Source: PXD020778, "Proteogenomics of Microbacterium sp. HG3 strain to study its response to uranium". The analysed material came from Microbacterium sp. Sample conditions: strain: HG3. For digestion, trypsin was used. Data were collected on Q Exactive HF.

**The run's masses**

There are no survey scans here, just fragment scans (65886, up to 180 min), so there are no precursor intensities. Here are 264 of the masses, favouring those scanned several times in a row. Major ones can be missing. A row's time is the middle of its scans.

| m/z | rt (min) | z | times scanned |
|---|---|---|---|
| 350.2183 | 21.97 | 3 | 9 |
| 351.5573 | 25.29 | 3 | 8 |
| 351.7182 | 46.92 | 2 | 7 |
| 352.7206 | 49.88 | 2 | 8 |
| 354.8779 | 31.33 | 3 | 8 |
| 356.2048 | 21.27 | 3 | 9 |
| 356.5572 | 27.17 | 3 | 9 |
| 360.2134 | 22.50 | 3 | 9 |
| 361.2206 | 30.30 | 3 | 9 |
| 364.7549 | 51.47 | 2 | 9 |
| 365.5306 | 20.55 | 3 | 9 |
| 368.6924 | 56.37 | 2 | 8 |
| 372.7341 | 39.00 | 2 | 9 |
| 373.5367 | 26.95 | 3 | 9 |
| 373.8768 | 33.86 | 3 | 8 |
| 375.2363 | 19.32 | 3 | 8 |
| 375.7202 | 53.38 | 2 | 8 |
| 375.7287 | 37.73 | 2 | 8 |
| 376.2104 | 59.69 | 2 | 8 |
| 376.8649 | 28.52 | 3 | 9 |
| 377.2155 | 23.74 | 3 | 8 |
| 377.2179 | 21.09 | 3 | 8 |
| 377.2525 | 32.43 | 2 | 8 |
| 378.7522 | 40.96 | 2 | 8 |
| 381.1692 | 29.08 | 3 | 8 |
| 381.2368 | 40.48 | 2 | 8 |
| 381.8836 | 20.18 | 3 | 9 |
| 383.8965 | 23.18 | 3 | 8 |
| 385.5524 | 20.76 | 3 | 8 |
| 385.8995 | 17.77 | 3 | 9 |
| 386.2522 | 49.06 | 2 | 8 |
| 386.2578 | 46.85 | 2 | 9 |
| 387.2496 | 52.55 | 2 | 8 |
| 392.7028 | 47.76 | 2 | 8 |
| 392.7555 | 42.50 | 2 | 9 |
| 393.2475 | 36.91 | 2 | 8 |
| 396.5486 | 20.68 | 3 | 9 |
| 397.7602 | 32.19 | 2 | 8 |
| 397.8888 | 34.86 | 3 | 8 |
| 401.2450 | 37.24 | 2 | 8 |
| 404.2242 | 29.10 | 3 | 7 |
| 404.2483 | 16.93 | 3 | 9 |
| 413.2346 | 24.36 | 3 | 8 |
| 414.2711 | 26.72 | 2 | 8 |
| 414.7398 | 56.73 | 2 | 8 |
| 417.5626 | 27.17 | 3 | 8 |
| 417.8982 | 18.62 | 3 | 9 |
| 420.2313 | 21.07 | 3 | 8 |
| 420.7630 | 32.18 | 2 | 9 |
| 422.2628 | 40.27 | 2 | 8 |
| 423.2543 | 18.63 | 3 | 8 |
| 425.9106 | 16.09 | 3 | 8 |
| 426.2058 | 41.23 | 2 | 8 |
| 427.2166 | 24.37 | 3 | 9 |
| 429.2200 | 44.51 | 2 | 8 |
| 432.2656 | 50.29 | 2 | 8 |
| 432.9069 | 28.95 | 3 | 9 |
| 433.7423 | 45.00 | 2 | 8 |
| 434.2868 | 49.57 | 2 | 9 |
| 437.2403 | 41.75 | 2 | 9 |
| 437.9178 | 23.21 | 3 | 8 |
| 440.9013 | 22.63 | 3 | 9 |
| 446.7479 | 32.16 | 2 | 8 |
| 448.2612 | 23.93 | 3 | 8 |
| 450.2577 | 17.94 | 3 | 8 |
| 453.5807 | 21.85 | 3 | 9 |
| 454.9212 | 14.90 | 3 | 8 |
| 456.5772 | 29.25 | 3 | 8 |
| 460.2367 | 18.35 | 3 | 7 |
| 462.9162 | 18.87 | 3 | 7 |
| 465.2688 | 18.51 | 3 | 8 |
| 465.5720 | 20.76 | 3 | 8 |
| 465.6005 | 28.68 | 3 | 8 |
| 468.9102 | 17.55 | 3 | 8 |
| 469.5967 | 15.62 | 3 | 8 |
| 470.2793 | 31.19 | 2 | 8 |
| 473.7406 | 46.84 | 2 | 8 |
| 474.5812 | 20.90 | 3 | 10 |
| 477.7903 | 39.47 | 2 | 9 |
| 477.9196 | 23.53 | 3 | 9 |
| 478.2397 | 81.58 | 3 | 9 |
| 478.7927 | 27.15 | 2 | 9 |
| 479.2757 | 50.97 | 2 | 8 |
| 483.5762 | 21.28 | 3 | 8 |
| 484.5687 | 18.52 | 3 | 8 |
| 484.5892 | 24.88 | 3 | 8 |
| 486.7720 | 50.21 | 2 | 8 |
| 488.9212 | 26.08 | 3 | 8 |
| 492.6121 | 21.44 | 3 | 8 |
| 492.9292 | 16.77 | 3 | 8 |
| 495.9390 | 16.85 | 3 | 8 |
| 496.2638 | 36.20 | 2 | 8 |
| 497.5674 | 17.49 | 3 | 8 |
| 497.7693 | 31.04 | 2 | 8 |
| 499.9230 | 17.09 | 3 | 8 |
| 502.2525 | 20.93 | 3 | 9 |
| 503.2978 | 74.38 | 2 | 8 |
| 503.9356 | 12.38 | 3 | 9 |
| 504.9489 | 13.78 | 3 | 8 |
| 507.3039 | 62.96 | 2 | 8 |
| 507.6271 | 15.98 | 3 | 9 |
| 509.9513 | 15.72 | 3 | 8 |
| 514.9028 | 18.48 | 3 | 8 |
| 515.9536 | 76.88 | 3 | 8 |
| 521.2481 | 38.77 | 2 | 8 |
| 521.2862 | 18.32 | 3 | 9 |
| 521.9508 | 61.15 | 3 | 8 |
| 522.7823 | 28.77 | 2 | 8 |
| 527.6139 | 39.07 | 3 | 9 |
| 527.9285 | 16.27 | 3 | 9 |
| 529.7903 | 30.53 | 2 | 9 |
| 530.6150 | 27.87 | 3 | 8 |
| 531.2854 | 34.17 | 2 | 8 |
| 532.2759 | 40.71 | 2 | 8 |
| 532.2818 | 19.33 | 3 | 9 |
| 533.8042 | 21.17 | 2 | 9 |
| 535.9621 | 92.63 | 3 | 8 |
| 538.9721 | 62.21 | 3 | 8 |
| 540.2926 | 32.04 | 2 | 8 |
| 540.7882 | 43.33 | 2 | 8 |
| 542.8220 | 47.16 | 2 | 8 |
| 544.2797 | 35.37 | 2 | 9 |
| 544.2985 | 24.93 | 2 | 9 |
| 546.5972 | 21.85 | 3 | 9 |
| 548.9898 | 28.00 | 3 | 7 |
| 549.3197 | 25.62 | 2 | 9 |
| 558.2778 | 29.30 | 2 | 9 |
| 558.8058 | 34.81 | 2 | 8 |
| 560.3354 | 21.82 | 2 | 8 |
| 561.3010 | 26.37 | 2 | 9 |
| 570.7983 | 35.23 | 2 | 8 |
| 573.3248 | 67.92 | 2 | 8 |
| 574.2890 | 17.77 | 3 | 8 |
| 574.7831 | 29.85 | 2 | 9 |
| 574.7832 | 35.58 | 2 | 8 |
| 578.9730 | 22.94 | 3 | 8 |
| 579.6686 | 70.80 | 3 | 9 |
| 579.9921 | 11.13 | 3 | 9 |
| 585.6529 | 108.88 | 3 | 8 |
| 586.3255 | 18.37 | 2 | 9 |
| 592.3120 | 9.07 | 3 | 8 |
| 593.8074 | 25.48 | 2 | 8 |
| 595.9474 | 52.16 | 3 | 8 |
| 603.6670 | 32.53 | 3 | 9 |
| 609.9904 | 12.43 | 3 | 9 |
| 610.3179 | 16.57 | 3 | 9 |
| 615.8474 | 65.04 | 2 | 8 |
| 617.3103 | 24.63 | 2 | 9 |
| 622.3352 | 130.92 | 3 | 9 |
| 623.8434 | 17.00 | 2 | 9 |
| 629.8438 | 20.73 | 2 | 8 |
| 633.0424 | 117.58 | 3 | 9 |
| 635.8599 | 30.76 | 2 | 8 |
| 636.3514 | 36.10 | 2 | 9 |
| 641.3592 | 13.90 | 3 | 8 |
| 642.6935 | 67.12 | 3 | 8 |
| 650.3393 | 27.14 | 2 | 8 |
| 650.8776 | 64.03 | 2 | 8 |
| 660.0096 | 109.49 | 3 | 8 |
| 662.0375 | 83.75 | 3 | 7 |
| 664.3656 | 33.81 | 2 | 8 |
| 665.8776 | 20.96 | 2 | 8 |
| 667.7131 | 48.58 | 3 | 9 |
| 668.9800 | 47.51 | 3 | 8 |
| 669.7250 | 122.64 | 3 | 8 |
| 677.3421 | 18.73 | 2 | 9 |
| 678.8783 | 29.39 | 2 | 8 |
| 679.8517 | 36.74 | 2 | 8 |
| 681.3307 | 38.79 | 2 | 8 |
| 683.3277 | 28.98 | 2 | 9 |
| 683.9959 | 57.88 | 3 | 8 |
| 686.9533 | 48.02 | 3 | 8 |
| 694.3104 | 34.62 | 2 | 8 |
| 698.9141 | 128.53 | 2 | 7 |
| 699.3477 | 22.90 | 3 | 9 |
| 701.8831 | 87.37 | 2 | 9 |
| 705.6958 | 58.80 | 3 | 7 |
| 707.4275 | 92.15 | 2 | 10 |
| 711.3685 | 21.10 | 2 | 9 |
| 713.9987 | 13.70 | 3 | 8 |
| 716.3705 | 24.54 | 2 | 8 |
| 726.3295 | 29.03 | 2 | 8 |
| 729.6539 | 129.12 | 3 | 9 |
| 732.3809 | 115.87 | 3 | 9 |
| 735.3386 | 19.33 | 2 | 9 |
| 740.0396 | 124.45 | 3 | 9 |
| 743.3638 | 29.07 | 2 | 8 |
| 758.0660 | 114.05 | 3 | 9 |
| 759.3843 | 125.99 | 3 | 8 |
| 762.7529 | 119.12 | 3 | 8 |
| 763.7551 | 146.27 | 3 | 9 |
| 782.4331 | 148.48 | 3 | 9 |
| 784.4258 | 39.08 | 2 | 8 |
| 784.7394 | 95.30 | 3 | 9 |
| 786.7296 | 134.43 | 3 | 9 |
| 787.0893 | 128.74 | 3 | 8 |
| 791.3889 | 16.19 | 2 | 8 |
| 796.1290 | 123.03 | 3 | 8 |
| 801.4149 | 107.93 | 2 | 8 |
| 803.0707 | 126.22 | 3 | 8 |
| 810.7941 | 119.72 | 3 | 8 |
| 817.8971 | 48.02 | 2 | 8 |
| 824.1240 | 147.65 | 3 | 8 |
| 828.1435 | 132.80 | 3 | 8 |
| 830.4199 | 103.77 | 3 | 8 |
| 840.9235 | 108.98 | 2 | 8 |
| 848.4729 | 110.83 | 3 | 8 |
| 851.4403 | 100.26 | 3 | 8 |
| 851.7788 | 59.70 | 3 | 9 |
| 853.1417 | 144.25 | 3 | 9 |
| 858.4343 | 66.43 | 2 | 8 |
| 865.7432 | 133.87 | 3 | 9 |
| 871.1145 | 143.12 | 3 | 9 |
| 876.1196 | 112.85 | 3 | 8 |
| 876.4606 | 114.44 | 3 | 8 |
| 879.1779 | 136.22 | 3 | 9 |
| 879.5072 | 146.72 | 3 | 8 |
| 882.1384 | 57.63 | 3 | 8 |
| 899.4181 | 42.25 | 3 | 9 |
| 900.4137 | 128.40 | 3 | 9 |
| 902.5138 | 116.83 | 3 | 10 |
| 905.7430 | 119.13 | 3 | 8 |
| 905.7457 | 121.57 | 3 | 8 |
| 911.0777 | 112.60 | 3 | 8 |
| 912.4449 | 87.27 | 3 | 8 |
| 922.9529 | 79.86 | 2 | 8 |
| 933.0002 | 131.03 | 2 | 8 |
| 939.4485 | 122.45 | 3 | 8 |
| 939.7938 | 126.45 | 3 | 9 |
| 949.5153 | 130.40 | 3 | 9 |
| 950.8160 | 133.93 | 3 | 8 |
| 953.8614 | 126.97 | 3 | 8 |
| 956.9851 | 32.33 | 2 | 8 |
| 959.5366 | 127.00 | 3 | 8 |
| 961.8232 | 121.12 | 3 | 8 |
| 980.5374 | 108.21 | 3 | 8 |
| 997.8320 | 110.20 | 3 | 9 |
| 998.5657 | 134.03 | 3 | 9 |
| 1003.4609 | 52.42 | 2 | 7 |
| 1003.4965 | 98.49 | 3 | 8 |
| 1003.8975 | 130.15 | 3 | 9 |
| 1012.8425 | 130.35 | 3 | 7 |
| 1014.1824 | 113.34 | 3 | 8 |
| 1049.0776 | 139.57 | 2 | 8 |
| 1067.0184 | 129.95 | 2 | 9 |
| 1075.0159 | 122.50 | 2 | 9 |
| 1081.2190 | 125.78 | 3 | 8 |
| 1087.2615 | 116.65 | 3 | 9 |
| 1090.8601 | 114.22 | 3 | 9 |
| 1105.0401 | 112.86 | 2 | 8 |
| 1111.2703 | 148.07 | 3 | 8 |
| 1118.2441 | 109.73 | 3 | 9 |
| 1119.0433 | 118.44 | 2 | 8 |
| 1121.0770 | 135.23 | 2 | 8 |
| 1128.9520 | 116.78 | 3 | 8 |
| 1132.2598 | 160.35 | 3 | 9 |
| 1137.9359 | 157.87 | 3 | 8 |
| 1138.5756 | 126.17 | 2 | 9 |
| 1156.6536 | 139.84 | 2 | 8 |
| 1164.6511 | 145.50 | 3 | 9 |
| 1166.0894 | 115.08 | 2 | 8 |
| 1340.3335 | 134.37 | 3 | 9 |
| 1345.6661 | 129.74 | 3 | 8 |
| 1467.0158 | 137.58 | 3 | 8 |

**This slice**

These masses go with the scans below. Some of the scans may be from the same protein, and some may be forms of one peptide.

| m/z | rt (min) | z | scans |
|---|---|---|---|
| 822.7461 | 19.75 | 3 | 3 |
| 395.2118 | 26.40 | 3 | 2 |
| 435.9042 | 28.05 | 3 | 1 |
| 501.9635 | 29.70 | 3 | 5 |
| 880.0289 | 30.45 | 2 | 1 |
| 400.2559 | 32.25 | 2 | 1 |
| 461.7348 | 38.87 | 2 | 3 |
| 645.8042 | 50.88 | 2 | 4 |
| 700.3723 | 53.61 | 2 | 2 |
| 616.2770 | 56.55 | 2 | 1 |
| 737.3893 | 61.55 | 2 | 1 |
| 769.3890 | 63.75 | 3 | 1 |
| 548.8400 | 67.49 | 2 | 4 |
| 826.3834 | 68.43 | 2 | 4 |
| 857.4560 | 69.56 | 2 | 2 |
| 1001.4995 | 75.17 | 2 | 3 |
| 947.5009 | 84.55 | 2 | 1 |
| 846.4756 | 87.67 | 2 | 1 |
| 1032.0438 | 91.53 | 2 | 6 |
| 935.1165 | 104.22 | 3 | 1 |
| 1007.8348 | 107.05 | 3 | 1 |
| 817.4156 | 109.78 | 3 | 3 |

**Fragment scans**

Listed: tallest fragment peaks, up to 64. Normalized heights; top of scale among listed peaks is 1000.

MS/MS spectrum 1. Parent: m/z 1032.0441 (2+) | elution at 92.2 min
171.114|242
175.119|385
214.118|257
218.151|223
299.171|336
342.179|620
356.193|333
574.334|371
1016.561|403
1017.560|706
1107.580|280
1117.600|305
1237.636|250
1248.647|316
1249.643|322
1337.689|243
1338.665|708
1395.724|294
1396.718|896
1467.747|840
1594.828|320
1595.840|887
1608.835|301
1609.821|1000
Putative peptide: AVQGLGAAFMTPQTMAVITR (confidence 90%)
Marked peaks:
171.114|242 "b2"
175.119|385 "y1"
214.118|257 "n/a"
218.151|223 "n/a"
299.171|336 "b3"
342.179|620 "n/a"
356.193|333 "b4"
574.334|371 "n/a"
1016.561|403 "y9"
1017.560|706 "n/a"
1107.580|280 "n/a"
1117.600|305 "y10"
1237.636|250 "n/a"
1248.647|316 "y11"
1249.643|322 "y11 13C"
1337.689|243 "n/a"
1338.665|708 "n/a"
1395.724|294 "y12"
1396.718|896 "n/a"
1467.747|840 "n/a"
1594.828|320 "y15"
1595.840|887 "n/a"
1608.835|301 "n/a"
1609.821|1000 "n/a"
Probably mixed in: VNQIGTLTETFDAVSLAQR/2 at m/z 1032.04, with b2 at 214.12, b3 at 342.18, y5 at 574.33, y10 at 1107.58, y15 at 1608.84

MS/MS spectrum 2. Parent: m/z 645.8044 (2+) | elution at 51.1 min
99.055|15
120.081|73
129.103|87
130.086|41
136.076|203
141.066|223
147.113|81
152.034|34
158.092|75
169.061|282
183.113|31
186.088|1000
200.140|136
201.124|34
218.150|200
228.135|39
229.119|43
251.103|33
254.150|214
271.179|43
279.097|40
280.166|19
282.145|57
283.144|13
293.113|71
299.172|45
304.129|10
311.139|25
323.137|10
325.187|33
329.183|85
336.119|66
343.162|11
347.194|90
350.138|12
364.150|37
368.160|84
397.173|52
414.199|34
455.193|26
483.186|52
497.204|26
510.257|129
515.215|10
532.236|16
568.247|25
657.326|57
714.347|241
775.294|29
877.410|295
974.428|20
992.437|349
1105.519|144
Putative peptide: ANIDYGFYEAK (confidence 99%)
Marked peaks:
99.055|15 "n/a"
120.081|73 "imm(F)"
129.103|87 "y1-H2O"
130.086|41 "y1-NH3"
136.076|203 "imm(Y)"
141.066|223 "n/a"
147.113|81 "y1"
152.034|34 "n/a"
158.092|75 "a2"
169.061|282 "b2-NH3"
183.113|31 "n/a"
186.088|1000 "b2"
200.140|136 "y2-H2O"
201.124|34 "y2-NH3"
218.150|200 "y2"
228.135|39 "int(NI)"
229.119|43 "int(ID)"
251.103|33 "int(DY-CO)"
254.150|214 "n/a"
271.179|43 "a3"
279.097|40 "int(DY)"
280.166|19 "n/a"
282.145|57 "b3-NH3"
283.144|13 "int(FY-CO)"
293.113|71 "int(YE)"
299.172|45 "b3"
304.129|10 "n/a"
311.139|25 "int(FY)"
323.137|10 "n/a"
325.187|33 "n/a"
329.183|85 "y3-H2O"
336.119|66 "int(DYG)"
343.162|11 "int(NID)"
347.194|90 "y3"
350.138|12 "n/a"
364.150|37 "int(YEA)"
368.160|84 "int(YGF)"
397.173|52 "b4-NH3"
414.199|34 "b4"
455.193|26 "n/a"
483.186|52 "int(DYGF)"
497.204|26 "int(GFYE)"
510.257|129 "y4"
515.215|10 "n/a"
532.236|16 "n/a"
568.247|25 "n/a"
657.326|57 "y5"
714.347|241 "y6"
775.294|29 "n/a"
877.410|295 "y7"
974.428|20 "y8-H2O"
992.437|349 "y8"
1105.519|144 "y9"

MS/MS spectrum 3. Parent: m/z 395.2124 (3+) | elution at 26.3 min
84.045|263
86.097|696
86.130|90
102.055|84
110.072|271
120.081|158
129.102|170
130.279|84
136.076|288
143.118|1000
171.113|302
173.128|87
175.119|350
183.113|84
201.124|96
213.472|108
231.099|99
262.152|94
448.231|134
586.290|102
Putative peptide: AVVTEVHWSR (confidence 90%)
Marked peaks:
84.045|263 "imm(E-H2O)"
86.097|696 "n/a"
86.130|90 "n/a"
102.055|84 "imm(E)"
110.072|271 "imm(H)"
120.081|158 "n/a"
129.102|170 "n/a"
130.279|84 "n/a"
136.076|288 "n/a"
143.118|1000 "a2"
171.113|302 "b2"
173.128|87 "int(VT-CO)"
175.119|350 "y1"
183.113|84 "int(VT-H2O)"
201.124|96 "int(VT)"
213.472|108 "n/a"
231.099|99 "int(TE)"
262.152|94 "y2"
448.231|134 "y3"
586.290|102 "n/a"

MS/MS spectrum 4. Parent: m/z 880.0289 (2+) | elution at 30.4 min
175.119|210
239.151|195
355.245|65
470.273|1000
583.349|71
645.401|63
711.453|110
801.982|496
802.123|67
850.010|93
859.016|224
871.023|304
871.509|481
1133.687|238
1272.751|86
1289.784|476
Putative peptide: VRVDIHTARPGIVIGR (confidence 90%)
Marked peaks:
175.119|210 "y1"
239.151|195 "b2-NH3"
355.245|65 "b3"
470.273|1000 "b4"
583.349|71 "n/a"
645.401|63 "y12++"
711.453|110 "y7"
801.982|496 "n/a"
802.123|67 "n/a"
850.010|93 "n/a"
859.016|224 "n/a"
871.023|304 "prec-H2O++"
871.509|481 "prec-NH3++"
1133.687|238 "n/a"
1272.751|86 "y12-NH3"
1289.784|476 "y12"

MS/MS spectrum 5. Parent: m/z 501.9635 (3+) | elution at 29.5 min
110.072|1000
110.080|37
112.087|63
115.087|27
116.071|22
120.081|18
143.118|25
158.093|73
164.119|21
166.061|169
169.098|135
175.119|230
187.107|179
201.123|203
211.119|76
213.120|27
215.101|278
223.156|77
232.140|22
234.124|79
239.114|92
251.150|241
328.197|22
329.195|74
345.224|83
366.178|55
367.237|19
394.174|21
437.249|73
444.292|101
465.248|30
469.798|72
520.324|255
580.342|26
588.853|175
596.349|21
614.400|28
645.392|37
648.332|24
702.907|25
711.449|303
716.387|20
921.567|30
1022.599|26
Compared with scan 4, the neutral mass is about 255.17 Da lighter. Recurring here: that scan's y1, y7 and y12++. Shifted by that mass: scan 4's b4 to 215.10 (b2 here).
Putative peptide: VDIHTARPGIVIGR (confidence 99%)
Marked peaks:
110.072|1000 "imm(H)"
110.080|37 "n/a"
112.087|63 "imm(R-NH3)"
115.087|27 "n/a"
116.071|22 "n/a"
120.081|18 "n/a"
143.118|25 "n/a"
158.093|73 "y1-NH3"
164.119|21 "n/a"
166.061|169 "n/a"
169.098|135 "n/a"
175.119|230 "y1"
187.107|179 "a2"
201.123|203 "n/a"
211.119|76 "int(HT-CO)"
213.120|27 "n/a"
215.101|278 "b2"
223.156|77 "int(IH-CO)"
232.140|22 "y2"
234.124|79 "n/a"
239.114|92 "int(HT)"
251.150|241 "int(IH)"
328.197|22 "y3-NH3"
329.195|74 "int(TAR)"
345.224|83 "y3"
366.178|55 "int(DIH)"
367.237|19 "n/a"
394.174|21 "n/a"
437.249|73 "a4"
444.292|101 "y4"
465.248|30 "b4"
469.798|72 "y9++"
520.324|255 "y10++"
580.342|26 "n/a"
588.853|175 "y11++"
596.349|21 "n/a"
614.400|28 "y6"
645.392|37 "y12++"
648.332|24 "n/a"
702.907|25 "y13++"
711.449|303 "y7"
716.387|20 "n/a"
921.567|30 "y9-NH3"
1022.599|26 "y10-NH3"

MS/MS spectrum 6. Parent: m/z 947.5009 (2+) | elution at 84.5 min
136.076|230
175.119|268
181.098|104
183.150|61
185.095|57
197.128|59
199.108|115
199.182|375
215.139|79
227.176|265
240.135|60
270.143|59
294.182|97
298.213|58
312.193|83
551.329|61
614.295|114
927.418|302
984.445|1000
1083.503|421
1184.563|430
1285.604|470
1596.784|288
Putative peptide: LIAPTLTTVGPTDFYER (confidence 99%)
Marked peaks:
136.076|230 "imm(Y)"
175.119|268 "y1"
181.098|104 "int(PT-H2O)"
183.150|61 "n/a"
185.095|57 "n/a"
197.128|59 "int(TL-H2O)"
199.108|115 "int(PT)"
199.182|375 "a2"
215.139|79 "int(TL)"
227.176|265 "b2"
240.135|60 "n/a"
270.143|59 "int(APT)"
294.182|97 "int(PTL-H2O)"
298.213|58 "b3"
312.193|83 "int(PTL)"
551.329|61 "n/a"
614.295|114 "y4"
927.418|302 "y7"
984.445|1000 "y8"
1083.503|421 "y9"
1184.563|430 "y10"
1285.604|470 "y11"
1596.784|288 "y14"

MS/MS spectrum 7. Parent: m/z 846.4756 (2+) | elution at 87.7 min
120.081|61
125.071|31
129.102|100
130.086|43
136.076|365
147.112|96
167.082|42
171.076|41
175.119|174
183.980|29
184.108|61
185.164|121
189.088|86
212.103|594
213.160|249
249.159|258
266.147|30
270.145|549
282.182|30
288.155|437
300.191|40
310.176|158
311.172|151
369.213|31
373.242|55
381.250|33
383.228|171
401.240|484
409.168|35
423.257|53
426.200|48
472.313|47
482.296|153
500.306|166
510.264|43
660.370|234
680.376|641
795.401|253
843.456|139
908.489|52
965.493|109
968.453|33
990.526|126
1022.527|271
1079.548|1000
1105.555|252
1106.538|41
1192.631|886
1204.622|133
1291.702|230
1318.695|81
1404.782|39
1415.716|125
Putative peptide: TSVLVIGGGIN(deam)GISTFR (confidence 99%)
Marked peaks:
120.081|61 "imm(F)"
125.071|31 "n/a"
129.102|100 "n/a"
130.086|43 "n/a"
136.076|365 "n/a"
147.112|96 "n/a"
167.082|42 "n/a"
171.076|41 "b2-H2O"
175.119|174 "y1"
183.980|29 "n/a"
184.108|61 "n/a"
185.164|121 "int(VL-CO)"
189.088|86 "b2"
212.103|594 "n/a"
213.160|249 "int(VL)"
249.159|258 "n/a"
266.147|30 "n/a"
270.145|549 "b3-H2O"
282.182|30 "int(SVL-H2O)"
288.155|437 "b3"
300.191|40 "int(SVL)"
310.176|158 "n/a"
311.172|151 "n/a"
369.213|31 "n/a"
373.242|55 "a4"
381.250|33 "n/a"
383.228|171 "b4-H2O"
401.240|484 "b4"
409.168|35 "n/a"
423.257|53 "n/a"
426.200|48 "n/a"
472.313|47 "a5"
482.296|153 "b5-H2O"
500.306|166 "b5"
510.264|43 "y4"
660.370|234 "n/a"
680.376|641 "y6"
795.401|253 "y7"
843.456|139 "n/a"
908.489|52 "y8"
965.493|109 "n/a"
968.453|33 "n/a"
990.526|126 "n/a"
1022.527|271 "y10"
1079.548|1000 "y11"
1105.555|252 "n/a"
1106.538|41 "n/a"
1192.631|886 "y12"
1204.622|133 "n/a"
1291.702|230 "y13"
1318.695|81 "n/a"
1404.782|39 "y14"
1415.716|125 "n/a"

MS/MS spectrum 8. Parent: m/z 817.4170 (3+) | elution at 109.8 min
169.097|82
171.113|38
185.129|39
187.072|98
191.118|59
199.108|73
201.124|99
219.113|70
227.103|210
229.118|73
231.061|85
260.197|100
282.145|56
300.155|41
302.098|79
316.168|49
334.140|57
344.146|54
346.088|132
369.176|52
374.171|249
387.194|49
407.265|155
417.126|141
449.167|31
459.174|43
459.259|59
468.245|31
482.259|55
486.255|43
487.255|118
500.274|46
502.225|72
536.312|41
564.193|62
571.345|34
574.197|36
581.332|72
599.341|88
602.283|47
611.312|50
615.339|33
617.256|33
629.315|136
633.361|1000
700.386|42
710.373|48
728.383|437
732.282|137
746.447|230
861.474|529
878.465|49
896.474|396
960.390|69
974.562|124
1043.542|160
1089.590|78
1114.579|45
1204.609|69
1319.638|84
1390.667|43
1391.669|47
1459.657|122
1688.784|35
Putative peptide: RPDELVAYLEAHIEQGPELDR (confidence 60%); or LGDITTVHSWIFNGTAQRYGGR selected as M+1 (confidence 5%); or anything else (confidence 35%)
Marked peaks for the leading candidate:
169.097|82 "n/a"
171.113|38 "n/a"
185.129|39 "n/a"
187.072|98 "n/a"
191.118|59 "n/a"
199.108|73 "n/a"
201.124|99 "n/a"
219.113|70 "n/a"
227.103|210 "n/a"
229.118|73 "n/a"
231.061|85 "n/a"
260.197|100 "n/a"
282.145|56 "n/a"
300.155|41 "n/a"
302.098|79 "n/a"
316.168|49 "n/a"
334.140|57 "n/a"
344.146|54 "n/a"
346.088|132 "n/a"
369.176|52 "n/a"
374.171|249 "n/a"
387.194|49 "n/a"
407.265|155 "n/a"
417.126|141 "n/a"
449.167|31 "n/a"
459.174|43 "n/a"
459.259|59 "n/a"
468.245|31 "n/a"
482.259|55 "n/a"
486.255|43 "n/a"
487.255|118 "n/a"
500.274|46 "n/a"
502.225|72 "n/a"
536.312|41 "n/a"
564.193|62 "n/a"
571.345|34 "n/a"
574.197|36 "n/a"
581.332|72 "n/a"
599.341|88 "n/a"
602.283|47 "n/a"
611.312|50 "b5"
615.339|33 "n/a"
617.256|33 "n/a"
629.315|136 "y5"
633.361|1000 "n/a"
700.386|42 "n/a"
710.373|48 "b6"
728.383|437 "n/a"
732.282|137 "n/a"
746.447|230 "n/a"
861.474|529 "n/a"
878.465|49 "n/a"
896.474|396 "n/a"
960.390|69 "n/a"
974.562|124 "n/a"
1043.542|160 "n/a"
1089.590|78 "n/a"
1114.579|45 "n/a"
1204.609|69 "n/a"
1319.638|84 "n/a"
1390.667|43 "n/a"
1391.669|47 "n/a"
1459.657|122 "n/a"
1688.784|35 "n/a"

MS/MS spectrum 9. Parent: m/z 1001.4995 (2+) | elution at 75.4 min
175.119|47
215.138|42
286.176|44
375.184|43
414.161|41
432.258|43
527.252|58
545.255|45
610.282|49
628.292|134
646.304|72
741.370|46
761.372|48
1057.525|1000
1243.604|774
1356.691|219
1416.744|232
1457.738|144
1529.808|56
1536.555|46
Putative peptide: ITSGDATLWGPAAEAEASVR (confidence 90%)
Marked peaks:
175.119|47 "y1"
215.138|42 "b2"
286.176|44 "int(ATL)"
375.184|43 "n/a"
414.161|41 "n/a"
432.258|43 "y4"
527.252|58 "n/a"
545.255|45 "b6"
610.282|49 "n/a"
628.292|134 "b7-H2O"
646.304|72 "b7"
741.370|46 "b8-H2O"
761.372|48 "y7"
1057.525|1000 "y11"
1243.604|774 "y12"
1356.691|219 "y13"
1416.744|232 "n/a"
1457.738|144 "y14"
1529.808|56 "n/a"
1536.555|46 "n/a"

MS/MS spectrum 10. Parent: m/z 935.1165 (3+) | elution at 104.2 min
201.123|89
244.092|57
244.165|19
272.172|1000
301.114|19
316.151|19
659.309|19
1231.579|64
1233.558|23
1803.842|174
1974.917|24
Putative peptide: SLDQDGLPFISFGRPWGEDDIADPR (confidence 60%); or anything else (confidence 40%)
Marked peaks:
201.123|89 "b2"
244.092|57 "int(DQ)"
244.165|19 "n/a"
272.172|1000 "y2"
301.114|19 "int(QDG)"
316.151|19 "b3"
659.309|19 "n/a"
1231.579|64 "n/a"
1233.558|23 "n/a"
1803.842|174 "n/a"
1974.917|24 "n/a"

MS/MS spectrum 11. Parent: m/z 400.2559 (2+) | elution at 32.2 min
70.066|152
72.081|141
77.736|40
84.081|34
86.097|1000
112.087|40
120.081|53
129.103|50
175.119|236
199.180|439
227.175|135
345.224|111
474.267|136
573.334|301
Putative peptide: LLVEAVR (confidence 85%); or LIVEAVR (confidence 10%)
Marked peaks for the leading candidate:
70.066|152 "n/a"
72.081|141 "imm(V)"
77.736|40 "n/a"
84.081|34 "n/a"
86.097|1000 "imm(L/I)"
112.087|40 "imm(R-NH3)"
120.081|53 "n/a"
129.103|50 "n/a"
175.119|236 "y1"
199.180|439 "a2"
227.175|135 "b2"
345.224|111 "y3"
474.267|136 "y4"
573.334|301 "y5"

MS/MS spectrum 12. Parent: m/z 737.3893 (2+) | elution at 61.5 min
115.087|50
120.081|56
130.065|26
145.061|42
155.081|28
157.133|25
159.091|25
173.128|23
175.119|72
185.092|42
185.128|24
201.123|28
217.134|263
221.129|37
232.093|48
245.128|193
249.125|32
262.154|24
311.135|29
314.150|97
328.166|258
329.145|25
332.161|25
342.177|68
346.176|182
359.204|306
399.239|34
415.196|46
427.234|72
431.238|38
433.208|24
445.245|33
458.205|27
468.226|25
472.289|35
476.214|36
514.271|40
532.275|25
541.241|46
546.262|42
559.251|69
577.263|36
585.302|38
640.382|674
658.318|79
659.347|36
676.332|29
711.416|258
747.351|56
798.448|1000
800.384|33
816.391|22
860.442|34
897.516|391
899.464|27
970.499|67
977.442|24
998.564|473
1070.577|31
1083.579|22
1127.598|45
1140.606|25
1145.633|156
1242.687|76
Putative peptide: SGSPFTVSAPALPSR (confidence 99%)
Marked peaks:
115.087|50 "n/a"
120.081|56 "imm(F)"
130.065|26 "n/a"
145.061|42 "b2"
155.081|28 "n/a"
157.133|25 "int(AL-CO)"
159.091|25 "n/a"
173.128|23 "int(TV-CO)"
175.119|72 "y1"
185.092|42 "int(SP)"
185.128|24 "int(AL)"
201.123|28 "int(TV)"
217.134|263 "int(PF-CO)"
221.129|37 "int(FT-CO)"
232.093|48 "b3"
245.128|193 "int(PF)"
249.125|32 "int(FT)"
262.154|24 "y2"
311.135|29 "b4-H2O"
314.150|97 "int(SPF-H2O)"
328.166|258 "int(PFT-H2O)"
329.145|25 "b4"
332.161|25 "int(SPF)"
342.177|68 "y3-NH3"
346.176|182 "int(PFT)"
359.204|306 "y3"
399.239|34 "n/a"
415.196|46 "n/a"
427.234|72 "n/a"
431.238|38 "n/a"
433.208|24 "int(SPFT)"
445.245|33 "int(PFTV)"
458.205|27 "b5-H2O"
468.226|25 "n/a"
472.289|35 "y4"
476.214|36 "b5"
514.271|40 "n/a"
532.275|25 "int(PFTVS)"
541.241|46 "n/a"
546.262|42 "n/a"
559.251|69 "b6-H2O"
577.263|36 "b6"
585.302|38 "n/a"
640.382|674 "y6"
658.318|79 "b7-H2O"
659.347|36 "n/a"
676.332|29 "b7"
711.416|258 "y7"
747.351|56 "n/a"
798.448|1000 "y8"
800.384|33 "n/a"
816.391|22 "b9-H2O"
860.442|34 "n/a"
897.516|391 "y9"
899.464|27 "n/a"
970.499|67 "n/a"
977.442|24 "n/a"
998.564|473 "y10"
1070.577|31 "n/a"
1083.579|22 "n/a"
1127.598|45 "n/a"
1140.606|25 "n/a"
1145.633|156 "y11"
1242.687|76 "y12"

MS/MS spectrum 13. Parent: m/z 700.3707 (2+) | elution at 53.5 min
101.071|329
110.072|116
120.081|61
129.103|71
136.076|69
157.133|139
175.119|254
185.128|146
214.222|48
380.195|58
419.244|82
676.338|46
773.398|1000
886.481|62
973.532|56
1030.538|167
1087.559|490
Putative peptide: LAQGGSIPAADMLR (confidence 99%)
Marked peaks:
101.071|329 "imm(Q)"
110.072|116 "n/a"
120.081|61 "n/a"
129.103|71 "n/a"
136.076|69 "n/a"
157.133|139 "a2"
175.119|254 "y1"
185.128|146 "b2"
214.222|48 "n/a"
380.195|58 "n/a"
419.244|82 "y3"
676.338|46 "y6"
773.398|1000 "y7"
886.481|62 "y8"
973.532|56 "n/a"
1030.538|167 "y10"
1087.559|490 "y11"

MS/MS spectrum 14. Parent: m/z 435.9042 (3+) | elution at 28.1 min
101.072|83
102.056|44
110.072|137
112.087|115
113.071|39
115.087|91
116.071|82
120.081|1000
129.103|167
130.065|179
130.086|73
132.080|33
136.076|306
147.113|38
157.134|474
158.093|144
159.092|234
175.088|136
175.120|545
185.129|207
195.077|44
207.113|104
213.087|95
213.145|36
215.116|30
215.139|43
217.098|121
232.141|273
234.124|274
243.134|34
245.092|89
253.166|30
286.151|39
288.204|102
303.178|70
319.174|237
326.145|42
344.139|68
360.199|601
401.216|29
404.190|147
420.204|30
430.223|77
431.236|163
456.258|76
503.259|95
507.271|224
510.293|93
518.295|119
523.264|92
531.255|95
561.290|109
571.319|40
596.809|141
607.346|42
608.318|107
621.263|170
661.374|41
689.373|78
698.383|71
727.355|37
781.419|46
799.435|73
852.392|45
Putative peptide: LALRDETFGQR (confidence 99%)
Marked peaks:
101.072|83 "imm(Q)"
102.056|44 "imm(E)"
110.072|137 "n/a"
112.087|115 "imm(R-NH3)"
113.071|39 "n/a"
115.087|91 "n/a"
116.071|82 "n/a"
120.081|1000 "imm(F)"
129.103|167 "n/a"
130.065|179 "n/a"
130.086|73 "n/a"
132.080|33 "n/a"
136.076|306 "n/a"
147.113|38 "n/a"
157.134|474 "a2"
158.093|144 "y1-NH3"
159.092|234 "n/a"
175.088|136 "n/a"
175.120|545 "y1"
185.129|207 "b2"
195.077|44 "n/a"
207.113|104 "n/a"
213.087|95 "n/a"
213.145|36 "n/a"
215.116|30 "n/a"
215.139|43 "n/a"
217.098|121 "n/a"
232.141|273 "n/a"
234.124|274 "n/a"
243.134|34 "n/a"
245.092|89 "n/a"
253.166|30 "n/a"
286.151|39 "y2-NH3"
288.204|102 "n/a"
303.178|70 "y2"
319.174|237 "n/a"
326.145|42 "n/a"
344.139|68 "n/a"
360.199|601 "y3"
401.216|29 "n/a"
404.190|147 "n/a"
420.204|30 "n/a"
430.223|77 "prec-NH3+++"
431.236|163 "n/a"
456.258|76 "int(ALRD)"
503.259|95 "n/a"
507.271|224 "y4"
510.293|93 "n/a"
518.295|119 "n/a"
523.264|92 "n/a"
531.255|95 "n/a"
561.290|109 "y9++"
571.319|40 "n/a"
596.809|141 "y10++"
607.346|42 "n/a"
608.318|107 "y5"
621.263|170 "n/a"
661.374|41 "n/a"
689.373|78 "n/a"
698.383|71 "b6"
727.355|37 "n/a"
781.419|46 "b7-H2O"
799.435|73 "b7"
852.392|45 "y7"

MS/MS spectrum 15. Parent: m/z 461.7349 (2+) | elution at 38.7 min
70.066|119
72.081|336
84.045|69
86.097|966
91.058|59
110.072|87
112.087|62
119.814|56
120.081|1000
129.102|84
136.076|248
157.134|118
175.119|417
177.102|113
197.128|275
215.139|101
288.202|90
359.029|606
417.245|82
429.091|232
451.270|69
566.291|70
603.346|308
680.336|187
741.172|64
Putative peptide: ELNDYLR (confidence 99%)
Marked peaks:
70.066|119 "n/a"
72.081|336 "n/a"
84.045|69 "imm(E-H2O)"
86.097|966 "imm(L/I)"
91.058|59 "n/a"
110.072|87 "n/a"
112.087|62 "imm(R-NH3)"
119.814|56 "n/a"
120.081|1000 "n/a"
129.102|84 "n/a"
136.076|248 "imm(Y)"
157.134|118 "n/a"
175.119|417 "y1"
177.102|113 "n/a"
197.128|275 "n/a"
215.139|101 "a2"
288.202|90 "y2"
359.029|606 "n/a"
417.245|82 "n/a"
429.091|232 "n/a"
451.270|69 "y3"
566.291|70 "y4"
603.346|308 "n/a"
680.336|187 "y5"
741.172|64 "n/a"

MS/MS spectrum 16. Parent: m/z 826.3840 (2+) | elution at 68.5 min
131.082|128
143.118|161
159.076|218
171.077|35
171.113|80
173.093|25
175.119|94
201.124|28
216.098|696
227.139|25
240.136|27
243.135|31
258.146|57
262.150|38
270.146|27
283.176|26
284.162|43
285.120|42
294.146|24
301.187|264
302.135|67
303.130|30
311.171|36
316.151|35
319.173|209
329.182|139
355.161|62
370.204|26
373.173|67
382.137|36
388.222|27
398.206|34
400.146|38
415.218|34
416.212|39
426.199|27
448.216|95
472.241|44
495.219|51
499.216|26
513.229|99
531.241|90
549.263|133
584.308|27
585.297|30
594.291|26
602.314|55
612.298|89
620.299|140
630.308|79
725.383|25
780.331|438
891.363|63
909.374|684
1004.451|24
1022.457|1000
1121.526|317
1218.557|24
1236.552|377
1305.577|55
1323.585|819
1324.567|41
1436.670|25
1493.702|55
Putative peptide: SAGLSDVLEC(cam)ATEGSR (confidence 99%)
Marked peaks:
131.082|128 "a2"
143.118|161 "int(GL-CO)"
159.076|218 "b2"
171.077|35 "n/a"
171.113|80 "int(GL)"
173.093|25 "int(AT)"
175.119|94 "y1"
201.124|28 "int(LS)"
216.098|696 "b3"
227.139|25 "n/a"
240.136|27 "int(GLS-H2O)"
243.135|31 "int(LE)"
258.146|57 "int(GLS)"
262.150|38 "y2"
270.146|27 "n/a"
283.176|26 "n/a"
284.162|43 "n/a"
285.120|42 "n/a"
294.146|24 "n/a"
301.187|264 "a4"
302.135|67 "int(SDV)"
303.130|30 "n/a"
311.171|36 "b4-H2O"
316.151|35 "int(LSD)"
319.173|209 "y3"
329.182|139 "b4"
355.161|62 "n/a"
370.204|26 "n/a"
373.173|67 "int(GLSD)"
382.137|36 "n/a"
388.222|27 "a5"
398.206|34 "b5-H2O"
400.146|38 "n/a"
415.218|34 "int(LSDV)"
416.212|39 "b5"
426.199|27 "n/a"
448.216|95 "y4"
472.241|44 "n/a"
495.219|51 "n/a"
499.216|26 "n/a"
513.229|99 "b6-H2O"
531.241|90 "b6"
549.263|133 "y5"
584.308|27 "n/a"
585.297|30 "n/a"
594.291|26 "n/a"
602.314|55 "a7"
612.298|89 "b7-H2O"
620.299|140 "y6"
630.308|79 "b7"
725.383|25 "b8-H2O"
780.331|438 "y7"
891.363|63 "y8-H2O"
909.374|684 "y8"
1004.451|24 "y9-H2O"
1022.457|1000 "y9"
1121.526|317 "y10"
1218.557|24 "n/a"
1236.552|377 "y11"
1305.577|55 "y12-H2O"
1323.585|819 "y12"
1324.567|41 "n/a"
1436.670|25 "y13"
1493.702|55 "y14"

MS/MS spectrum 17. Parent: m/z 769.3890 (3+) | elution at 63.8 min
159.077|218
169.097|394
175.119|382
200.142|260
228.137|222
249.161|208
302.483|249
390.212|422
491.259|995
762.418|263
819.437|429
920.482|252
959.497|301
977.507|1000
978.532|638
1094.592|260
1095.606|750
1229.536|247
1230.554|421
Putative peptide: DTEGTITHFVAGVGTGGTITGTGR selected as M+1 (confidence 90%)
Marked peaks:
159.077|218 "int(GT)"
169.097|394 "n/a"
175.119|382 "y1"
200.142|260 "n/a"
228.137|222 "int(VAG)"
249.161|208 "n/a"
302.483|249 "n/a"
390.212|422 "y4"
491.259|995 "y5"
762.418|263 "y8"
819.437|429 "y9"
920.482|252 "y10"
959.497|301 "y11-H2O"
977.507|1000 "y11"
978.532|638 "n/a"
1094.592|260 "n/a"
1095.606|750 "n/a"
1229.536|247 "n/a"
1230.554|421 "n/a"

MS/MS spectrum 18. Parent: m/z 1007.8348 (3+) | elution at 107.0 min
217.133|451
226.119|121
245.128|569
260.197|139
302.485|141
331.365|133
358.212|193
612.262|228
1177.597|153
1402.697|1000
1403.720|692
Putative peptide: DPEGNVVFTNSTPFLPQDNNMSSLGVLK selected as M+1 (confidence 55%); or anything else (confidence 45%)
Marked peaks:
217.133|451 "n/a"
226.119|121 "n/a"
245.128|569 "n/a"
260.197|139 "y2"
302.485|141 "n/a"
331.365|133 "n/a"
358.212|193 "int(PFL)"
612.262|228 "b6"
1177.597|153 "y11"
1402.697|1000 "y13"
1403.720|692 "n/a"

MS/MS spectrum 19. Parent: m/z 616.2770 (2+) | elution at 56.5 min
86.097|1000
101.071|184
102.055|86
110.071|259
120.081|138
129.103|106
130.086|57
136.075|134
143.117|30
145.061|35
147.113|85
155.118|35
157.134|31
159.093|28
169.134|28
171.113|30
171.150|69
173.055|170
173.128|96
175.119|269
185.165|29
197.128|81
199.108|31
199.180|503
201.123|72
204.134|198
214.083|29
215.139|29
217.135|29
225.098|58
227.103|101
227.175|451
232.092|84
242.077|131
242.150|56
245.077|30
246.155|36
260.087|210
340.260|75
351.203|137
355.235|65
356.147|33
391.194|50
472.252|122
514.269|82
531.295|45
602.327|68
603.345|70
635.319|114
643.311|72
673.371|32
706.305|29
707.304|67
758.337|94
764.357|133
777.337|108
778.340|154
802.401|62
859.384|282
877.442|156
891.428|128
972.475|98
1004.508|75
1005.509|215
Putative peptide: DGSLTDEYFGK (confidence 99%)
Marked peaks:
86.097|1000 "imm(L/I)"
101.071|184 "n/a"
102.055|86 "imm(E)"
110.071|259 "n/a"
120.081|138 "imm(F)"
129.103|106 "y1-H2O"
130.086|57 "y1-NH3"
136.075|134 "imm(Y)"
143.117|30 "n/a"
145.061|35 "a2"
147.113|85 "y1"
155.118|35 "n/a"
157.134|31 "n/a"
159.093|28 "n/a"
169.134|28 "n/a"
171.113|30 "n/a"
171.150|69 "n/a"
173.055|170 "b2"
173.128|96 "n/a"
175.119|269 "n/a"
185.165|29 "n/a"
197.128|81 "n/a"
199.108|31 "n/a"
199.180|503 "n/a"
201.123|72 "n/a"
204.134|198 "y2"
214.083|29 "n/a"
215.139|29 "n/a"
217.135|29 "n/a"
225.098|58 "n/a"
227.103|101 "n/a"
227.175|451 "n/a"
232.092|84 "a3"
242.077|131 "b3-H2O"
242.150|56 "n/a"
245.077|30 "n/a"
246.155|36 "n/a"
260.087|210 "b3"
340.260|75 "n/a"
351.203|137 "y3"
355.235|65 "n/a"
356.147|33 "n/a"
391.194|50 "n/a"
472.252|122 "n/a"
514.269|82 "y4"
531.295|45 "n/a"
602.327|68 "n/a"
603.345|70 "n/a"
635.319|114 "n/a"
643.311|72 "y5"
673.371|32 "n/a"
706.305|29 "n/a"
707.304|67 "n/a"
758.337|94 "y6"
764.357|133 "n/a"
777.337|108 "n/a"
778.340|154 "n/a"
802.401|62 "n/a"
859.384|282 "y7"
877.442|156 "n/a"
891.428|128 "n/a"
972.475|98 "y8"
1004.508|75 "n/a"
1005.509|215 "n/a"
Probably mixed in: ILLLAAEDSER/2 at m/z 615.34, with y1 at 175.12, b2 at 227.18, b3 at 340.26, y3 at 391.19, y6 at 706.31, y7 at 777.34

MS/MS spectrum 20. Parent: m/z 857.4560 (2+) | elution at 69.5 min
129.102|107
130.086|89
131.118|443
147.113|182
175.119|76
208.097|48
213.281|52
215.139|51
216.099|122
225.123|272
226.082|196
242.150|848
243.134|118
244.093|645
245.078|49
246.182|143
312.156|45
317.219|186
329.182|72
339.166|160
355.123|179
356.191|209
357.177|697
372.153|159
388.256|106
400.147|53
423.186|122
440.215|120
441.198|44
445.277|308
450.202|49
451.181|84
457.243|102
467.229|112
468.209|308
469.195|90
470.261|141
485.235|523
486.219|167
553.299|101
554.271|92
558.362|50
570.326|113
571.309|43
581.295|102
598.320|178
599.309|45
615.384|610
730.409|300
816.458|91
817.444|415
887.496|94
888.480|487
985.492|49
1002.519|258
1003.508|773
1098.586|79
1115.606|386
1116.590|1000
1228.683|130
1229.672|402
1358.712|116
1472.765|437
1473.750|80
Putative peptide: ADLGLEIGQEVDSVIR (confidence 85%); or ADGLLEIGQEVDSVIR (confidence 5%)
Marked peaks for the leading candidate:
129.102|107 "n/a"
130.086|89 "n/a"
131.118|443 "n/a"
147.113|182 "n/a"
175.119|76 "y1"
208.097|48 "n/a"
213.281|52 "n/a"
215.139|51 "n/a"
216.099|122 "n/a"
225.123|272 "n/a"
226.082|196 "n/a"
242.150|848 "n/a"
243.134|118 "n/a"
244.093|645 "n/a"
245.078|49 "n/a"
246.182|143 "n/a"
312.156|45 "n/a"
317.219|186 "n/a"
329.182|72 "a4"
339.166|160 "b4-H2O"
355.123|179 "n/a"
356.191|209 "n/a"
357.177|697 "b4"
372.153|159 "n/a"
388.256|106 "n/a"
400.147|53 "n/a"
423.186|122 "n/a"
440.215|120 "n/a"
441.198|44 "n/a"
445.277|308 "n/a"
450.202|49 "n/a"
451.181|84 "n/a"
457.243|102 "n/a"
467.229|112 "n/a"
468.209|308 "n/a"
469.195|90 "n/a"
470.261|141 "b5"
485.235|523 "n/a"
486.219|167 "n/a"
553.299|101 "n/a"
554.271|92 "n/a"
558.362|50 "n/a"
570.326|113 "n/a"
571.309|43 "a6"
581.295|102 "b6-H2O"
598.320|178 "n/a"
599.309|45 "b6"
615.384|610 "n/a"
730.409|300 "n/a"
816.458|91 "n/a"
817.444|415 "y7"
887.496|94 "n/a"
888.480|487 "n/a"
985.492|49 "y9-NH3"
1002.519|258 "y9"
1003.508|773 "n/a"
1098.586|79 "y10-NH3"
1115.606|386 "y10"
1116.590|1000 "n/a"
1228.683|130 "n/a"
1229.672|402 "n/a"
1358.712|116 "n/a"
1472.765|437 "n/a"
1473.750|80 "n/a"

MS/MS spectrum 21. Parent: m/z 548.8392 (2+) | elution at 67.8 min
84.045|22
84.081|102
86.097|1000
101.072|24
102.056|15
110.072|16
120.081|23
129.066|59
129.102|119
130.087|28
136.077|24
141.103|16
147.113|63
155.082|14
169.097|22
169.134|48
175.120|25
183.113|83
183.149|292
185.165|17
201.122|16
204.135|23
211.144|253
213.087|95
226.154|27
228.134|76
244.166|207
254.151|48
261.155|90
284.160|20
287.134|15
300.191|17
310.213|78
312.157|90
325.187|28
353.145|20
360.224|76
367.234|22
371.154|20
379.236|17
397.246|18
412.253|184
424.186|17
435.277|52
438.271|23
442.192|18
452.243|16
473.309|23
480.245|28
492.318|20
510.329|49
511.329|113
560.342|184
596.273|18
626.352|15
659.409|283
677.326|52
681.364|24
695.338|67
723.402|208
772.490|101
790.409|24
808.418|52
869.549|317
Putative peptide: GAVPLVSLVGGK (confidence 99%)
Marked peaks:
84.045|22 "n/a"
84.081|102 "imm(K-NH3)"
86.097|1000 "imm(L/I)"
101.072|24 "a2"
102.056|15 "n/a"
110.072|16 "n/a"
120.081|23 "n/a"
129.066|59 "b2"
129.102|119 "y1-H2O"
130.087|28 "y1-NH3"
136.077|24 "n/a"
141.103|16 "n/a"
147.113|63 "y1"
155.082|14 "n/a"
169.097|22 "n/a"
169.134|48 "n/a"
175.120|25 "n/a"
183.113|83 "int(SL-H2O)"
183.149|292 "int(PL-CO)"
185.165|17 "n/a"
201.122|16 "int(SL)"
204.135|23 "y2"
211.144|253 "int(PL)"
213.087|95 "n/a"
226.154|27 "n/a"
228.134|76 "b3"
244.166|207 "n/a"
254.151|48 "n/a"
261.155|90 "y3"
284.160|20 "n/a"
287.134|15 "n/a"
300.191|17 "int(LVS)"
310.213|78 "int(VPL)"
312.157|90 "n/a"
325.187|28 "b4"
353.145|20 "n/a"
360.224|76 "y4"
367.234|22 "n/a"
371.154|20 "n/a"
379.236|17 "n/a"
397.246|18 "int(PLVS)"
412.253|184 "n/a"
424.186|17 "n/a"
435.277|52 "y9++"
438.271|23 "b5"
442.192|18 "n/a"
452.243|16 "n/a"
473.309|23 "y5"
480.245|28 "n/a"
492.318|20 "n/a"
510.329|49 "int(PLVSL)"
511.329|113 "y11-H2O++"
560.342|184 "y6"
596.273|18 "n/a"
626.352|15 "n/a"
659.409|283 "y7"
677.326|52 "n/a"
681.364|24 "n/a"
695.338|67 "n/a"
723.402|208 "n/a"
772.490|101 "y8"
790.409|24 "n/a"
808.418|52 "n/a"
869.549|317 "y9"
Probably mixed in: APDGTPGVIIPDVPAPK/3 at m/z 548.64, with b2 at 169.10, y2 at 244.17, y4 at 412.25, b5 at 442.19, y6 at 626.35, b8 at 695.34, y7 at 723.40, b9 at 808.42

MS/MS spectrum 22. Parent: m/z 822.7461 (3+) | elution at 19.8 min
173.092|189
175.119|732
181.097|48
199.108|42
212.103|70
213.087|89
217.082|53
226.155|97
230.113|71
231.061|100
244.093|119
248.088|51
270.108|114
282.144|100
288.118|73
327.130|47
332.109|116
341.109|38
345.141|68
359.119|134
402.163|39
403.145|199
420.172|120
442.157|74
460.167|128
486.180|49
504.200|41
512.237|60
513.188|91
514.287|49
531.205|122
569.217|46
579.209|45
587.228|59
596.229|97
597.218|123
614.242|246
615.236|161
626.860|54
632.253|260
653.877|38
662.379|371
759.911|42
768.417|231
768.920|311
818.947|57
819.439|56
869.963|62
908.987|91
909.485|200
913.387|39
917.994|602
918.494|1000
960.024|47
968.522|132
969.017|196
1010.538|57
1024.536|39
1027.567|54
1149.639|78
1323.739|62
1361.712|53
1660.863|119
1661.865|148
Putative peptide: ATDDQTPTTPDAPKPALGGSRVDR (confidence 90%)
Marked peaks:
173.092|189 "b2"
175.119|732 "y1"
181.097|48 "int(TP-H2O)"
199.108|42 "int(TP)"
212.103|70 "int(QT-H2O)"
213.087|89 "int(PD)"
217.082|53 "int(TD)"
226.155|97 "int(PK)"
230.113|71 "int(QT)"
231.061|100 "int(DD)"
244.093|119 "int(DQ)"
248.088|51 "n/a"
270.108|114 "b3-H2O"
282.144|100 "n/a"
288.118|73 "b3"
327.130|47 "int(DQT-H2O)"
332.109|116 "int(TDD)"
341.109|38 "n/a"
345.141|68 "int(DQT)"
359.119|134 "int(DDQ)"
402.163|39 "n/a"
403.145|199 "b4"
420.172|120 "n/a"
442.157|74 "n/a"
460.167|128 "int(TDDQ)"
486.180|49 "n/a"
504.200|41 "n/a"
512.237|60 "int(PTTPD)"
513.188|91 "n/a"
514.287|49 "y10++"
531.205|122 "b5"
569.217|46 "n/a"
579.209|45 "n/a"
587.228|59 "n/a"
596.229|97 "n/a"
597.218|123 "n/a"
614.242|246 "b6-H2O"
615.236|161 "n/a"
626.860|54 "y12++"
632.253|260 "b6"
653.877|38 "n/a"
662.379|371 "y13++"
759.911|42 "y15-NH3++"
768.417|231 "y15++"
768.920|311 "y15++ 13C"
818.947|57 "y16++"
819.439|56 "n/a"
869.963|62 "n/a"
908.987|91 "y18-H2O++"
909.485|200 "y18-NH3++"
913.387|39 "b9-H2O"
917.994|602 "y18++"
918.494|1000 "y18++ 13C"
960.024|47 "n/a"
968.522|132 "y19++"
969.017|196 "y19++ 13C"
1010.538|57 "y10-NH3"
1024.536|39 "n/a"
1027.567|54 "y10"
1149.639|78 "n/a"
1323.739|62 "y13"
1361.712|53 "n/a"
1660.863|119 "n/a"
1661.865|148 "n/a"

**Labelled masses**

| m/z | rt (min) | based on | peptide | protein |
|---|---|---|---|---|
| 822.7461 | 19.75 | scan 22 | ATDDQTPTTPDAPKPALGGSRVDR | - |
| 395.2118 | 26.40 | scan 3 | AVVTEVHWSR | - |
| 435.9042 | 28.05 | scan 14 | LALRDETFGQR | - |
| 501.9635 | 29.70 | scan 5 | VDIHTARPGIVIGR | rpsC |
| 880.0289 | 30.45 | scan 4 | VRVDIHTARPGIVIGR | rpsC |
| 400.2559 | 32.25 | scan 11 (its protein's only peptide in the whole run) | LLVEAVR | GNAT family N-acetyltransferase (A0ACD4BB67) (rests on one peptide) |
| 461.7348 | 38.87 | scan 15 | ELNDYLR | - |
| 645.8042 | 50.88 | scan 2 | ANIDYGFYEAK | rpsC |
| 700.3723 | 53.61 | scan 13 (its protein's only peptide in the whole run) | LAQGGSIPAADMLR | TetR/AcrR family transcriptional regulator (A0AAD3ZZM7) (rests on one peptide) |
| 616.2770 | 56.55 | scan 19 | DGSLTDEYFGK | - |
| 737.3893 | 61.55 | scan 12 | SGSPFTVSAPALPSR | - |
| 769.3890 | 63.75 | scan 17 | DTEGTITHFVAGVGTGGTITGTGR selected as M+1 | - |
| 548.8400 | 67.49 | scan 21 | GAVPLVSLVGGK | Glycerol-3-phosphate dehydrogenase (A0A4Y4B6K1) |
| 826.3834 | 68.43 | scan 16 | SAGLSDVLEC(cam)ATEGSR | - |
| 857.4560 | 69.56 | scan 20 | ADLGLEIGQEVDSVIR | Uncharacterized protein (A0A4Y4BBX6) |
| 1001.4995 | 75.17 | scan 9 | ITSGDATLWGPAAEAEASVR | - |
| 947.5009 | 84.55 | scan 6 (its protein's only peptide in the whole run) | LIAPTLTTVGPTDFYER | LacI family transcriptional regulator (A0AAD3X0Q8) (rests on one peptide) |
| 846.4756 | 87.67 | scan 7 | TSVLVIGGGIN(deam)GISTFR | Glycerol-3-phosphate dehydrogenase (A0A4Y4B6K1) |
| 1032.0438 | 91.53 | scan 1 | AVQGLGAAFMTPQTMAVITR | MFS transporter (A0AAD3X0M6) |
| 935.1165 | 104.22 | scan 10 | SLDQDGLPFISFGRPWGEDDIADPR (uncertain) | - |
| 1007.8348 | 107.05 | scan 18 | DPEGNVVFTNSTPFLPQDNNMSSLGVLK selected as M+1 (uncertain) | - |
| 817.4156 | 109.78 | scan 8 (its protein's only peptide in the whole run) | RPDELVAYLEAHIEQGPELDR (uncertain) | Allantoate amidohydrolase (A0A2T7WDL4), if the peptide is right (rests on one peptide) |

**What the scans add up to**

- Scans 2, 4 and 5: 3 peptides of 30S ribosomal protein S3 (rpsC, A0ACD4B4N2, Microbacterium maritypicum). These scans cover residues 68-83 and 184-194 of its 251 residues.
- Scans 7 and 21: 2 peptides of Glycerol-3-phosphate dehydrogenase (MLI01_07490, A0A4Y4B6K1, Microbacterium maritypicum). These scans cover residues 23-39 and 386-397 of its 569 residues.